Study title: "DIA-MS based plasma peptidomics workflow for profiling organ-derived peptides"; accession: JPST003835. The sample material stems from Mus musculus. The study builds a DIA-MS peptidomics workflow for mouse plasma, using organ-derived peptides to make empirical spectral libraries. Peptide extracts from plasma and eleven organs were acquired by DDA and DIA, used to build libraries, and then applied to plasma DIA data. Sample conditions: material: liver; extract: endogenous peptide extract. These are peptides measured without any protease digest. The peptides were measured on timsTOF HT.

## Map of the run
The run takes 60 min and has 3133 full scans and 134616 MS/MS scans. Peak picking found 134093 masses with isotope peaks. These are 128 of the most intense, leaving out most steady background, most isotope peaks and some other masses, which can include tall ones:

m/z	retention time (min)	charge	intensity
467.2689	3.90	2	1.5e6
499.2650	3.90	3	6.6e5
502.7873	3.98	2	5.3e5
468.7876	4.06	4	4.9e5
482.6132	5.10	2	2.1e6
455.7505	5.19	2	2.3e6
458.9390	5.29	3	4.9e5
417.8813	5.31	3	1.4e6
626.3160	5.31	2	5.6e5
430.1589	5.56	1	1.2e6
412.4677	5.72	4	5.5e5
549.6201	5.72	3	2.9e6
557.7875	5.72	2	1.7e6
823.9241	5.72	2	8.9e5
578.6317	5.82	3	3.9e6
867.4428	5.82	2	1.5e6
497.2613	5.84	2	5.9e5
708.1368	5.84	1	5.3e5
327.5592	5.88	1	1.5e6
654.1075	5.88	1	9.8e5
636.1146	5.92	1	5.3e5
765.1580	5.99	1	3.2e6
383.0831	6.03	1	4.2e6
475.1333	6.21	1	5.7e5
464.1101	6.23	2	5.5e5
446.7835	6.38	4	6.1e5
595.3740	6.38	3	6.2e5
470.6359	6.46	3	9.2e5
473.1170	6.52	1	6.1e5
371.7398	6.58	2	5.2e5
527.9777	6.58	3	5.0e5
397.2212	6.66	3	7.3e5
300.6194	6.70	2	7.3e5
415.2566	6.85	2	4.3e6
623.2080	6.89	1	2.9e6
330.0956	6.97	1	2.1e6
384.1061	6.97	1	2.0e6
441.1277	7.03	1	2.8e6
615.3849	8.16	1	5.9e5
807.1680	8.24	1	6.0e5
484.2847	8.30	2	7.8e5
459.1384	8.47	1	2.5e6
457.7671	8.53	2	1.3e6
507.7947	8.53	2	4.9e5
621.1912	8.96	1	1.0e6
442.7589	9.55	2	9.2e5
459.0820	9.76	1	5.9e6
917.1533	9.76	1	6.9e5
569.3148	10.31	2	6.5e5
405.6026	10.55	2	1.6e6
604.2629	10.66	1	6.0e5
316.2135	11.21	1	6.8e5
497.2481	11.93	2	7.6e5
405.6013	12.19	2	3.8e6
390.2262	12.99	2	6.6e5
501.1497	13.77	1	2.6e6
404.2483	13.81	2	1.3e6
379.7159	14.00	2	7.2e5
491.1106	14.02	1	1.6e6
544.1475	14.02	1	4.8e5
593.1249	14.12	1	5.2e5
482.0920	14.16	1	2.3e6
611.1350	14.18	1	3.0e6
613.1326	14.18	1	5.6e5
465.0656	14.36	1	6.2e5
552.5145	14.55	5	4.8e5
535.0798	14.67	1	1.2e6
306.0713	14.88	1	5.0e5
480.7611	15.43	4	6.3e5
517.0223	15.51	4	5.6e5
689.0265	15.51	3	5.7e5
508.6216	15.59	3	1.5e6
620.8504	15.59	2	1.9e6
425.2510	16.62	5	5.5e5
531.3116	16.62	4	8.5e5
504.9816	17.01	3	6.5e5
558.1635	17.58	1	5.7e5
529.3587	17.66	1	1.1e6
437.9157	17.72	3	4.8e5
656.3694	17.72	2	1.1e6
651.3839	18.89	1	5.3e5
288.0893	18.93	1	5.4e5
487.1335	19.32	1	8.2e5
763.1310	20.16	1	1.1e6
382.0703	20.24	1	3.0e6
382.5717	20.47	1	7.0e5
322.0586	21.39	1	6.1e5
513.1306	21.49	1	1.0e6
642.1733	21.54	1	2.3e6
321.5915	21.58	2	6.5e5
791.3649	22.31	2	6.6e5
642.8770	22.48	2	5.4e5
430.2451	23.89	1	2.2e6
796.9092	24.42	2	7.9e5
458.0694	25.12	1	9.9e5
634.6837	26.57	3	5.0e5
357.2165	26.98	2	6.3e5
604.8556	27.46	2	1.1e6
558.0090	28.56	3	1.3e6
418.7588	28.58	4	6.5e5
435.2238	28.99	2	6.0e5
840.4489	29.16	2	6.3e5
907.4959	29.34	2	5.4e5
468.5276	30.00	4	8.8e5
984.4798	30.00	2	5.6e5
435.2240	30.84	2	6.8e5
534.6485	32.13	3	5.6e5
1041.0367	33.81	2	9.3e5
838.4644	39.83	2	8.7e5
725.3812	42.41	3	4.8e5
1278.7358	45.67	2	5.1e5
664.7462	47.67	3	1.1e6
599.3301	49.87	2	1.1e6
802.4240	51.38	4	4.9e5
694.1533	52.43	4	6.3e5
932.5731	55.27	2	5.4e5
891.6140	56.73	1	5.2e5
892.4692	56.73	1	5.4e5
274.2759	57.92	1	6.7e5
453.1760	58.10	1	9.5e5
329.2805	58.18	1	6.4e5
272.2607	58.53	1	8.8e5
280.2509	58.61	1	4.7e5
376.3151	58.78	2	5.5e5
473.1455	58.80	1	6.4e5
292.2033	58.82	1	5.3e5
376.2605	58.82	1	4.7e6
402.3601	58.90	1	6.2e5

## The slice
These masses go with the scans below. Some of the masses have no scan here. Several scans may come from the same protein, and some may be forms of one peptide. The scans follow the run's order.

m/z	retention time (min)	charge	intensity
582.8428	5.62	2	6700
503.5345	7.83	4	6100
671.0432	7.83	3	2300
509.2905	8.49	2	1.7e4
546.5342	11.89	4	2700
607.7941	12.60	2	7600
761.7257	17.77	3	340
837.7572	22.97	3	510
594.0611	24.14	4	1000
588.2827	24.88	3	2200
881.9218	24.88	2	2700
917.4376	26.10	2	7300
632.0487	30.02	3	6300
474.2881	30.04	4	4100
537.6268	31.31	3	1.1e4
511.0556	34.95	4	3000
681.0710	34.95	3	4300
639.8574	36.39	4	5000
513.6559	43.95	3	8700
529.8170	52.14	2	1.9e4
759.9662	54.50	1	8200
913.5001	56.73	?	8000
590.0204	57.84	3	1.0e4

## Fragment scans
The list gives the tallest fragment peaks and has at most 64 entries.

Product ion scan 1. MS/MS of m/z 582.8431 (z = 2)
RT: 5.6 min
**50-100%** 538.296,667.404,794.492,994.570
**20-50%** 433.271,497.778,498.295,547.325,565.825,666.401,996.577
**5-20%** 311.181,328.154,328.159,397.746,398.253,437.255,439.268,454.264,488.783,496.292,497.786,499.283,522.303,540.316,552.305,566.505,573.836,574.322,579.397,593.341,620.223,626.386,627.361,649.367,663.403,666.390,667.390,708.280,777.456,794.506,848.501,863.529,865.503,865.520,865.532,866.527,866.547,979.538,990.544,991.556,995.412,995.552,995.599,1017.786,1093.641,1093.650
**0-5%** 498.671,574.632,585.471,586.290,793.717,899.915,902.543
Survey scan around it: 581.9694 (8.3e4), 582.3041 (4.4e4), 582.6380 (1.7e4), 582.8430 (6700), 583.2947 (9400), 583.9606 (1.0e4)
What it could be:
#1 AVEAKKTYVR	0.99
Ions assigned:
m/z 437.255: y3
m/z 538.296: y4
m/z 666.390: y5
m/z 794.492: y6
m/z 397.746: y6 2+
m/z 865.520: y7
m/z 433.271: y7 2+
m/z 994.570: y8
m/z 497.786: y8 2+
m/z 1093.641: y9
m/z 547.325: y9 2+
m/z 499.283: b5
m/z 990.544: b9
m/z 649.367: y5-NH3
m/z 777.456: y6-NH3
m/z 848.501: y7-NH3
m/z 488.783: y8-H2O 2+
m/z 573.836: prec-H2O 2+
m/z 574.322: prec-NH3 2+
m/z 991.556: b9 13C

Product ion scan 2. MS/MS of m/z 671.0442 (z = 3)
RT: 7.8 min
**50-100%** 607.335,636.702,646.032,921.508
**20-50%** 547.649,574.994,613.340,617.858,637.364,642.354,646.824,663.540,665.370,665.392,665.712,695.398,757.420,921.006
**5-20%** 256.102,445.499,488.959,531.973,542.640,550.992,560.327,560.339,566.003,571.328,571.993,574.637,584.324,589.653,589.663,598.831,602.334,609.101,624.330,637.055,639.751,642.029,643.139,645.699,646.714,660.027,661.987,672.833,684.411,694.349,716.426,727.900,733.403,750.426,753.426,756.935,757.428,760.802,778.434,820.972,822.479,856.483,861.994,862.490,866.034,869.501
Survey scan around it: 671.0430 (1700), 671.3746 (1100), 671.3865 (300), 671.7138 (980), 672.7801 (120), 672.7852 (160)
Compared with scan 1, the neutral mass is about 846.44 Da heavier. Shifted by that mass, divided by the ion's charge: that scan's y6 2+ to 820.972 (y14 2+ here), y7 2+ to 856.483 (y15 2+ here), y8 2+ to 921.006 (y16 2+ here).
What it could be:
#1 AVEAKKTYVRDKPHVNVG	0.90
Ions assigned:
m/z 750.426: y7
m/z 642.354: y11 2+
m/z 820.972: y14 2+
m/z 856.483: y15 2+
m/z 571.328: y15 3+
m/z 921.006: y16 2+
m/z 695.398: b12 2+
m/z 861.994: b15 2+
m/z 733.403: y7-NH3
m/z 665.370: prec-NH3 3+
m/z 862.490: b15 2+ 13C
m/z 921.508: y16 2+ 13C

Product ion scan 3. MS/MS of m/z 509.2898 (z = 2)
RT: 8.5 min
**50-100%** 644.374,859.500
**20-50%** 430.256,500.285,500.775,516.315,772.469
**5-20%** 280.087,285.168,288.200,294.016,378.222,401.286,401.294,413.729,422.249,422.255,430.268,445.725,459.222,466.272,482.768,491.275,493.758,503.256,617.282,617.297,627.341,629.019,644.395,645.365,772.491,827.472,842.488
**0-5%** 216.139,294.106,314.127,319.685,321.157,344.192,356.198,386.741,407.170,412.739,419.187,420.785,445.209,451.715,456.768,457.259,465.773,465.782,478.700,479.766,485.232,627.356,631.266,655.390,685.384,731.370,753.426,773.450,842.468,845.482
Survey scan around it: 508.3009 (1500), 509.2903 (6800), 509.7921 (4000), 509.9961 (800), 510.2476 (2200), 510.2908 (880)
What it could be:
#1 SASKQDLLR	0.99
Ions assigned:
m/z 288.200: y2
m/z 401.286: y3
m/z 516.315: y4
m/z 644.374: y5
m/z 772.469: y6
m/z 386.741: y6 2+
m/z 859.500: y7
m/z 430.256: y7 2+
m/z 465.773: y8 2+
m/z 617.282: b6
m/z 627.341: y5-NH3
m/z 378.222: y6-NH3 2+
m/z 842.468: y7-NH3
m/z 456.768: y8-H2O 2+
m/z 457.259: y8-NH3 2+
m/z 356.198: b4-H2O
m/z 485.232: b5-NH3
m/z 500.285: prec-H2O 2+
m/z 500.775: prec-NH3 2+
m/z 344.192: internal SKQ
m/z 459.222: internal SKQD

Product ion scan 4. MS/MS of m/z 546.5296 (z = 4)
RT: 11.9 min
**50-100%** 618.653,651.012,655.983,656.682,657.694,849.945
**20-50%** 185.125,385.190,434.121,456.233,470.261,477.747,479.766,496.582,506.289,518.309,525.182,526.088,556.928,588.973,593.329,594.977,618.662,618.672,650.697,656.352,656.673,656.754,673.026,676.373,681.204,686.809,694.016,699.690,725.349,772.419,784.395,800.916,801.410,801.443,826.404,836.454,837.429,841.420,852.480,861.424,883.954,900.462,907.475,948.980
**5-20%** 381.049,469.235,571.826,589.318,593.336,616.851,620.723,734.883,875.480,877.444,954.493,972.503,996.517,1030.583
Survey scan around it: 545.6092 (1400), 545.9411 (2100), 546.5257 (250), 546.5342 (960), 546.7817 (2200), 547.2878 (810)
What it could be: unidentified

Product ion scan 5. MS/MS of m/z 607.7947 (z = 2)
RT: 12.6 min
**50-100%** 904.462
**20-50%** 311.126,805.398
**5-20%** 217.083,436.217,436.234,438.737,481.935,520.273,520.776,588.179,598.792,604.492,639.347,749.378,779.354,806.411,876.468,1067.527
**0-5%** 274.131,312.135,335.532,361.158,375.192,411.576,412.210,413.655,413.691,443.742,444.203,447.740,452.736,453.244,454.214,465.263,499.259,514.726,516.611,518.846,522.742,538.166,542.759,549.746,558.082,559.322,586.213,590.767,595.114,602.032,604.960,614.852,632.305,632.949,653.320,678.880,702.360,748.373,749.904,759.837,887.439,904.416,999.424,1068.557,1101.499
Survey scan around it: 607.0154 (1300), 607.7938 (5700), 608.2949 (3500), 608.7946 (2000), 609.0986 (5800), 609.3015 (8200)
What it could be:
#1 GIQHPGSAGVYE	0.99
Ions assigned:
m/z 311.126: y2
m/z 779.354: y8
m/z 522.742: y10 2+
m/z 436.234: b4
m/z 748.373: b8
m/z 805.398: b9
m/z 904.462: b10
m/z 452.736: b10 2+
m/z 1067.527: b11
m/z 887.439: b10-NH3
m/z 876.468: a10
m/z 598.792: prec-H2O 2+

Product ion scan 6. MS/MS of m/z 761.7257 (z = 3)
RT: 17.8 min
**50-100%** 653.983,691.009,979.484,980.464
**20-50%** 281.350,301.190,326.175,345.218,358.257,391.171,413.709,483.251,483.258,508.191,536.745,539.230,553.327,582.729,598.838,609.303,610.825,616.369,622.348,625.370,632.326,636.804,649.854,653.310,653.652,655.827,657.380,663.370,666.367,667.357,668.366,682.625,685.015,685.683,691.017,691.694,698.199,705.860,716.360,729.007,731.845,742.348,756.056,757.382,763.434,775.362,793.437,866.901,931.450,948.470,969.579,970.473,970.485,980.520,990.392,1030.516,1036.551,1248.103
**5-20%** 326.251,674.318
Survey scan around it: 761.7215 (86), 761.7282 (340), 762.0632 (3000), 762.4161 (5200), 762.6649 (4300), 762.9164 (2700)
What it could be:
#1 VLLPDKAAEEKMNQQGADTPK	0.90
Ions assigned:
m/z 345.218: y3
m/z 716.360: y7
m/z 609.303: y11 2+
m/z 979.484: y18 2+
m/z 691.017: y19 3+
m/z 326.251: b3
m/z 663.370: b12 2+
m/z 413.709: y8-H2O 2+
m/z 536.745: y10-NH3 2+
m/z 970.473: y18-H2O 2+
m/z 756.056: prec-NH3 3+

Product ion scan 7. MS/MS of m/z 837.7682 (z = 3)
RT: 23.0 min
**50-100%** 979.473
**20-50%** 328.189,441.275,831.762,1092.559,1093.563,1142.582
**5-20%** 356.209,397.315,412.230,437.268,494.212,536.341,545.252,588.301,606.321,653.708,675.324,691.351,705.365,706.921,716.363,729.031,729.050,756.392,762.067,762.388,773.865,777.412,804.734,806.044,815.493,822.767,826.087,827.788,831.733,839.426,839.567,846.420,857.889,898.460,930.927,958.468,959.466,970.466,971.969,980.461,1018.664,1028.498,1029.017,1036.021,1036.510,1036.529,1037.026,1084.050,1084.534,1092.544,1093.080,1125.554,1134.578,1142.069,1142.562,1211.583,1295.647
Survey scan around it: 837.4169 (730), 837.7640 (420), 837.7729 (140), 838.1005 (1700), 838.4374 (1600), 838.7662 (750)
What it could be:
#1 VEVLLPDKAAEEKMNQQGADTPK	0.99
Ions assigned:
m/z 588.301: y6
m/z 716.363: y7
m/z 958.468: y9
m/z 545.252: y10 2+
m/z 773.865: y14 2+
m/z 930.927: y17 2+
m/z 979.473: y18 2+
m/z 1036.021: y19 2+
m/z 1092.559: y20 2+
m/z 1142.069: y21 2+
m/z 328.189: b3
m/z 441.275: b4
m/z 777.412: b14 2+
m/z 898.460: b16 2+
m/z 1084.050: b20 2+
m/z 1134.578: b21 2+
m/z 970.466: y18-H2O 2+
m/z 536.341: b5-H2O
m/z 1125.554: b21-H2O 2+
m/z 831.762: prec-H2O 3+
m/z 959.466: y9 13C
m/z 1036.529: y19 2+ 13C
m/z 1037.026: y19 2+ 13C2
m/z 1142.562: y21 2+ 13C

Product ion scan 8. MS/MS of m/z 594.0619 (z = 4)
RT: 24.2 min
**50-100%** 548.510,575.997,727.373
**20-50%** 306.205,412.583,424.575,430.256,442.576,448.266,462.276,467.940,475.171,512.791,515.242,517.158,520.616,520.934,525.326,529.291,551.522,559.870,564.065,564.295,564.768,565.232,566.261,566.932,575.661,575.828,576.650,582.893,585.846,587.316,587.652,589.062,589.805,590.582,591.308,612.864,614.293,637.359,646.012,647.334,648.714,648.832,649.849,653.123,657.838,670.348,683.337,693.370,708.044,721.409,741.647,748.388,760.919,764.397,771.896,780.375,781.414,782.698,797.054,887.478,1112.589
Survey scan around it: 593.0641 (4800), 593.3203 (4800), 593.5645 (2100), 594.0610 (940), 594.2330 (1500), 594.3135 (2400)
What it could be:
#1 (+42.01)-SGRVGDLSPKQEEALAKFREN	0.90
Ions assigned:
m/z 693.370: y5
m/z 764.397: y6
m/z 520.616: y13 3+
m/z 587.316: y15 3+
m/z 614.293: b6
m/z 727.373: b7
m/z 648.832: b12 2+
m/z 771.896: y13-NH3 2+
m/z 1112.589: b20-NH3 2+
m/z 589.805: prec-NH3 4+
m/z 587.652: y15 3+ 13C

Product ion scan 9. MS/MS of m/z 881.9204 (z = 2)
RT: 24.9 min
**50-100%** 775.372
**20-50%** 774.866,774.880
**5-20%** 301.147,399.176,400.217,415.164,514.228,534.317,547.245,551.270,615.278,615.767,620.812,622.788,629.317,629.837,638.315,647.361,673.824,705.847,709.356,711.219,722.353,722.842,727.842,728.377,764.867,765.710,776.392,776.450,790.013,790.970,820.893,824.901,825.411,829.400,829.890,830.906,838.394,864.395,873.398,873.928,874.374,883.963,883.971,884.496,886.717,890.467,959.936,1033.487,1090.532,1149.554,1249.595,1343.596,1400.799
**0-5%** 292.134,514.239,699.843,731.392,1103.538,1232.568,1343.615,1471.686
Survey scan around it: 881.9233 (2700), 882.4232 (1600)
What it could be:
#1 DVPAMTEEDKNIKWS	0.99
Ions assigned:
m/z 292.134: y2
m/z 647.361: y5
m/z 890.467: y7
m/z 1249.595: y10
m/z 774.866: y13 2+
m/z 514.228: b5
m/z 615.278: b6
m/z 615.767: b11 2+
m/z 1343.615: b12
m/z 1471.686: b13
m/z 829.400: b14 2+
m/z 1232.568: y10-NH3
m/z 727.842: b13-NH3 2+
m/z 820.893: b14-NH3 2+
m/z 873.398: prec-NH3 2+

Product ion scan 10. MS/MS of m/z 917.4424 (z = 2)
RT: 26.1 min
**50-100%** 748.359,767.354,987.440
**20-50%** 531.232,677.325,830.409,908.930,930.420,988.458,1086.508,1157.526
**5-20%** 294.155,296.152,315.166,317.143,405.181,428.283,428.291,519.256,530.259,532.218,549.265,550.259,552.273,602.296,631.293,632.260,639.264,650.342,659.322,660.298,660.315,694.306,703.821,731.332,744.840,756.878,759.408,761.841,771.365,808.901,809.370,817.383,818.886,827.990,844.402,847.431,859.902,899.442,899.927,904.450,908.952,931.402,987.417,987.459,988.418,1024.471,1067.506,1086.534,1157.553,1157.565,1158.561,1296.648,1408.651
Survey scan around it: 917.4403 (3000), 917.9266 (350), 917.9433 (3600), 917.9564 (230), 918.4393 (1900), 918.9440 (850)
What it could be:
#1 VTQSNFAVGYKTDEFQ	0.99
Ions assigned:
m/z 639.264: y5
m/z 767.354: y6
m/z 930.420: y7
m/z 987.440: y8
m/z 1086.508: y9
m/z 1157.553: y10
m/z 817.383: y14 2+
m/z 530.259: b5
m/z 677.325: b6
m/z 748.359: b7
m/z 847.431: b8
m/z 904.450: b9
m/z 1067.506: b10
m/z 1296.648: b12
m/z 844.402: b15 2+
m/z 405.181: y3-H2O
m/z 744.840: y13-NH3 2+
m/z 659.322: b6-H2O
m/z 660.298: b6-NH3
m/z 731.332: b7-NH3
m/z 830.409: b8-NH3
m/z 908.930: prec-NH3 2+
m/z 317.143: internal TQS
m/z 1158.561: y10 13C

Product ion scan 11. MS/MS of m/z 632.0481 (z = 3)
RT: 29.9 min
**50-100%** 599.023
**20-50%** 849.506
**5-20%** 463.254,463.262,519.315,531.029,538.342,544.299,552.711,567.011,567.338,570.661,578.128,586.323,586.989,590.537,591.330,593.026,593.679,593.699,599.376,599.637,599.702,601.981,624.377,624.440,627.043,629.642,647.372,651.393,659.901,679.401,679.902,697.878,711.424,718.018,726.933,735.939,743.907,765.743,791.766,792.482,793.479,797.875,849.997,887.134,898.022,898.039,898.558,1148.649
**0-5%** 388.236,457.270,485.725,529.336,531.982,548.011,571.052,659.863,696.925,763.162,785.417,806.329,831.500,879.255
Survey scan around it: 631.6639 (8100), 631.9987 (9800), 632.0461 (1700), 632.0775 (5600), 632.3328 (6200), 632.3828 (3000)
What it could be:
#1 VPNILARAGNLKAITAGSK	0.99
Ions assigned:
m/z 463.254: y5
m/z 647.372: y7
m/z 388.236: y8 2+
m/z 679.401: y14 2+
m/z 735.939: y15 2+
m/z 792.482: y16 2+
m/z 849.506: y17 2+
m/z 898.039: y18 2+
m/z 599.023: y18 3+
m/z 624.377: b12 2+
m/z 659.901: b13 2+
m/z 726.933: y15-H2O 2+
m/z 651.393: b13-NH3 2+
m/z 793.479: b16-H2O 2+

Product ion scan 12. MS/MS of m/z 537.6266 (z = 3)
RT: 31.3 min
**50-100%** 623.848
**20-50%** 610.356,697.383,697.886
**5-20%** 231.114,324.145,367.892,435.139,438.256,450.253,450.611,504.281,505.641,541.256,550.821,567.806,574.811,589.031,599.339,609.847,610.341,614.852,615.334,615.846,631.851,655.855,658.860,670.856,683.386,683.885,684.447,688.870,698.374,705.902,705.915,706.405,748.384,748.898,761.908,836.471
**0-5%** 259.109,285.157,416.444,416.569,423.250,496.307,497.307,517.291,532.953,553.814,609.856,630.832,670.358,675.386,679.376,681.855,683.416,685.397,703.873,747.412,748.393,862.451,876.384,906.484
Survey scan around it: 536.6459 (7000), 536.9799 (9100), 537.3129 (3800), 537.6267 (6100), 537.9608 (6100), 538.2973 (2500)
What it could be:
#1 VNAGGHKLGLGLEFQA	0.60
Ions assigned:
m/z 285.157: b3
m/z 623.848: b13 2+
m/z 697.383: b14 2+
m/z 550.821: b12-NH3 2+
m/z 614.852: b13-H2O 2+
m/z 615.334: b13-NH3 2+
m/z 688.870: b14-NH3 2+
m/z 697.886: b14 2+ 13C

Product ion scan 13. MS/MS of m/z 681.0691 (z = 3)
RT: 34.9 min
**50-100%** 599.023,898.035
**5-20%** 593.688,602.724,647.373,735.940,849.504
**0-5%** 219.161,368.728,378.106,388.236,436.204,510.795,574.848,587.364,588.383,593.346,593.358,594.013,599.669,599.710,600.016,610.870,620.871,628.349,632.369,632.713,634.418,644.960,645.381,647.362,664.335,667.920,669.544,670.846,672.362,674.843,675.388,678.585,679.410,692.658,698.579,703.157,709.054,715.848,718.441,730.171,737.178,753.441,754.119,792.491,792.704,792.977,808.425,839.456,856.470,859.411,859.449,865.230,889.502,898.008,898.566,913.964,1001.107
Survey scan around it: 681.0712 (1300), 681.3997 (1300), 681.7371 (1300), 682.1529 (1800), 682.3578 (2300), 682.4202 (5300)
Against scan 11, the neutral mass is about 147.06 Da heavier. Recurring here: scan 11's y7, y8 2+, y14 2+, y15 2+, y16 2+, y17 2+, y18 2+ and y18 3+.
What it could be:
#1 FVPNILARAGNLKAITAGSK	0.90
Ions assigned:
m/z 647.373: y7
m/z 388.236: y8 2+
m/z 679.410: y14 2+
m/z 735.940: y15 2+
m/z 792.491: y16 2+
m/z 849.504: y17 2+
m/z 898.035: y18 2+
m/z 599.023: y18 3+
m/z 889.502: y18-NH3 2+
m/z 675.388: prec-NH3 3+

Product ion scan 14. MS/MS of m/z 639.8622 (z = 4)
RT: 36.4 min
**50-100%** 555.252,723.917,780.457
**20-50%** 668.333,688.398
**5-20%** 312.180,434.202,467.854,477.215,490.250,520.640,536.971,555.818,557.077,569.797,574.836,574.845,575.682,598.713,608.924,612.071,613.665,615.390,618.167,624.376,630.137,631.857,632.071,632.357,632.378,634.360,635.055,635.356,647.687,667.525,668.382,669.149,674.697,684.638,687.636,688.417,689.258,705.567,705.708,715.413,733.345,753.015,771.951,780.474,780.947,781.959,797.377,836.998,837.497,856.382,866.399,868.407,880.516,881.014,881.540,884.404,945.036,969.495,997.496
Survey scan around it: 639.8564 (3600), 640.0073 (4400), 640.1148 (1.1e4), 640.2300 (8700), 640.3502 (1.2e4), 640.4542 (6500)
What it could be:
#1 RDAPDIESILALNPRVQAHATLR	0.90
Ions assigned:
m/z 668.382: y6
m/z 574.836: y10 2+
m/z 631.857: y11 2+
m/z 688.398: y12 2+
m/z 723.917: y13 2+
m/z 780.457: y14 2+
m/z 520.640: y14 3+
m/z 836.998: y15 2+
m/z 880.516: y16 2+
m/z 945.036: y17 2+
m/z 555.252: b5
m/z 668.333: b6
m/z 797.377: b7
m/z 884.404: b8
m/z 997.496: b9
m/z 771.951: y14-NH3 2+
m/z 866.399: b8-H2O
m/z 490.250: b9-H2O 2+
m/z 969.495: a9
m/z 635.356: prec-H2O 4+
m/z 632.357: y11 2+ 13C
m/z 837.497: y15 2+ 13C
m/z 881.014: y16 2+ 13C

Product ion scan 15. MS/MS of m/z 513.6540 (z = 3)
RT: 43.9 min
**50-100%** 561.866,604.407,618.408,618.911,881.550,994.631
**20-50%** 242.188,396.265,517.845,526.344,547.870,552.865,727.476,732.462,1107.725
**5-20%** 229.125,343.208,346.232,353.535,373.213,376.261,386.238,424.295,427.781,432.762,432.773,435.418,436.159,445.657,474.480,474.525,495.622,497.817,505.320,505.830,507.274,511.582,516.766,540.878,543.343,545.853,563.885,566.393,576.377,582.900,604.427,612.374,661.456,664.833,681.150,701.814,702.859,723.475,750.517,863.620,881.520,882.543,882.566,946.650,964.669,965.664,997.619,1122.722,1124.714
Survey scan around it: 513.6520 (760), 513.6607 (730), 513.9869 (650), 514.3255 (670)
What it could be:
#1 LKPGIKLTLSALLDG	0.99
Ions assigned:
m/z 242.188: b2
m/z 396.265: b4
m/z 750.517: b7
m/z 964.669: b9
m/z 526.344: b10 2+
m/z 1122.722: b11
m/z 561.866: b11 2+
m/z 618.408: b12 2+
m/z 732.462: b14 2+
m/z 946.650: b9-H2O
m/z 552.865: b11-H2O 2+
m/z 618.911: b12 2+ 13C
m/z 965.664: b9 13C

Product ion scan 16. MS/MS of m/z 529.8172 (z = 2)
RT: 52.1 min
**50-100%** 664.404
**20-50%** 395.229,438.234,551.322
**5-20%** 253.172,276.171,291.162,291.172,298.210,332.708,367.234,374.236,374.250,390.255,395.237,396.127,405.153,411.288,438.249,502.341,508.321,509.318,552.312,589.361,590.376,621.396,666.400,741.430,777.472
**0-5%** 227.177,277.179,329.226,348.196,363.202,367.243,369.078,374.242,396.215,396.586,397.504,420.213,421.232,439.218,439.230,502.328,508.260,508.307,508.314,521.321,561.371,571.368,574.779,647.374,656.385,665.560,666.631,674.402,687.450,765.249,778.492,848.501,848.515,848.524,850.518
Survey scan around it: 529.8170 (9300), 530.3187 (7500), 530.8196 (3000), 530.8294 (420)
What it could be:
#1 (-17.03)-QVAILLFKSG	0.99
Ions assigned:
m/z 291.162: y3
m/z 438.234: y4
m/z 551.322: y5
m/z 664.404: y6
m/z 332.708: y6 2+
m/z 848.524: y8
m/z 395.229: b4
m/z 508.314: b5
m/z 621.396: b6
m/z 647.374: y6-NH3
m/z 367.234: a4
m/z 227.177: internal IL
m/z 276.171: internal FK
m/z 363.202: internal FKS
m/z 374.242: internal LLF
m/z 502.341: internal LLFK

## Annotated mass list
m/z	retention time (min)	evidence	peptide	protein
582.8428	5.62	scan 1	AVEAKKTYVR	Tufm
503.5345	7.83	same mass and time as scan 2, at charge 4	AVEAKKTYVRDKPHVNVG	Tufm
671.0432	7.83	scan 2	AVEAKKTYVRDKPHVNVG	Tufm
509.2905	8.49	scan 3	SASKQDLLR	Sec14l2
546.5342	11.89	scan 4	unassigned	-
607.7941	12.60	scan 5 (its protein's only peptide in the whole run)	GIQHPGSAGVYE	Lman1 (rests on one peptide)
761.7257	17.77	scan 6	VLLPDKAAEEKMNQQGADTPK	Sec14l2
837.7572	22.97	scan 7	VEVLLPDKAAEEKMNQQGADTPK	Sec14l2
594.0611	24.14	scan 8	(+42.01)-SGRVGDLSPKQEEALAKFREN	Sec14l2
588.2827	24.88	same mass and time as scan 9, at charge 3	DVPAMTEEDKNIKWS	Tufm
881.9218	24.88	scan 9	DVPAMTEEDKNIKWS	Tufm
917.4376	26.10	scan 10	VTQSNFAVGYKTDEFQ	Vdac1
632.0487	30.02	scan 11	VPNILARAGNLKAITAGSK	Endog
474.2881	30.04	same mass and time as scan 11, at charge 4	VPNILARAGNLKAITAGSK	Endog
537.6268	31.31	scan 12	VNAGGHKLGLGLEFQA (uncertain)	Vdac1, if the peptide is right
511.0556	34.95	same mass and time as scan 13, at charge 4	FVPNILARAGNLKAITAGSK	Endog
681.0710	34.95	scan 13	FVPNILARAGNLKAITAGSK	Endog
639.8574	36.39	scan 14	RDAPDIESILALNPRVQAHATLR	Dpyd
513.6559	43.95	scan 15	LKPGIKLTLSALLDG	Vdac1
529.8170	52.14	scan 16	(-17.03)-QVAILLFKSG	Dynll1 (or a close relative)
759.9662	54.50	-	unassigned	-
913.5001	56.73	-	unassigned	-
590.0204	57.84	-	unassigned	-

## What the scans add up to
- Scans 1, 2 and 9: 3 peptides of Elongation factor Tu, mitochondrial (Tufm, Q8BFR5). These scans cover residues 44-61 and 438-452 of its 452 residues.
- Scans 3, 6, 7 and 8: 4 peptides of SEC14-like protein 2 (Sec14l2, Q99J08). These scans cover residues 2-22, 114-122 and 381-403 of its 403 residues.
- Scans 10 and 15: 2 peptides of Non-selective voltage-gated ion channel VDAC1 (Vdac1, Q60932). These scans cover residues 177-192 and 264-278 of its 296 residues. Scan 12 may belong here too.
- Scans 11 and 13: 2 peptides of Endonuclease G, mitochondrial (Endog, O08600). These scans cover residues 275-294 of its 294 residues.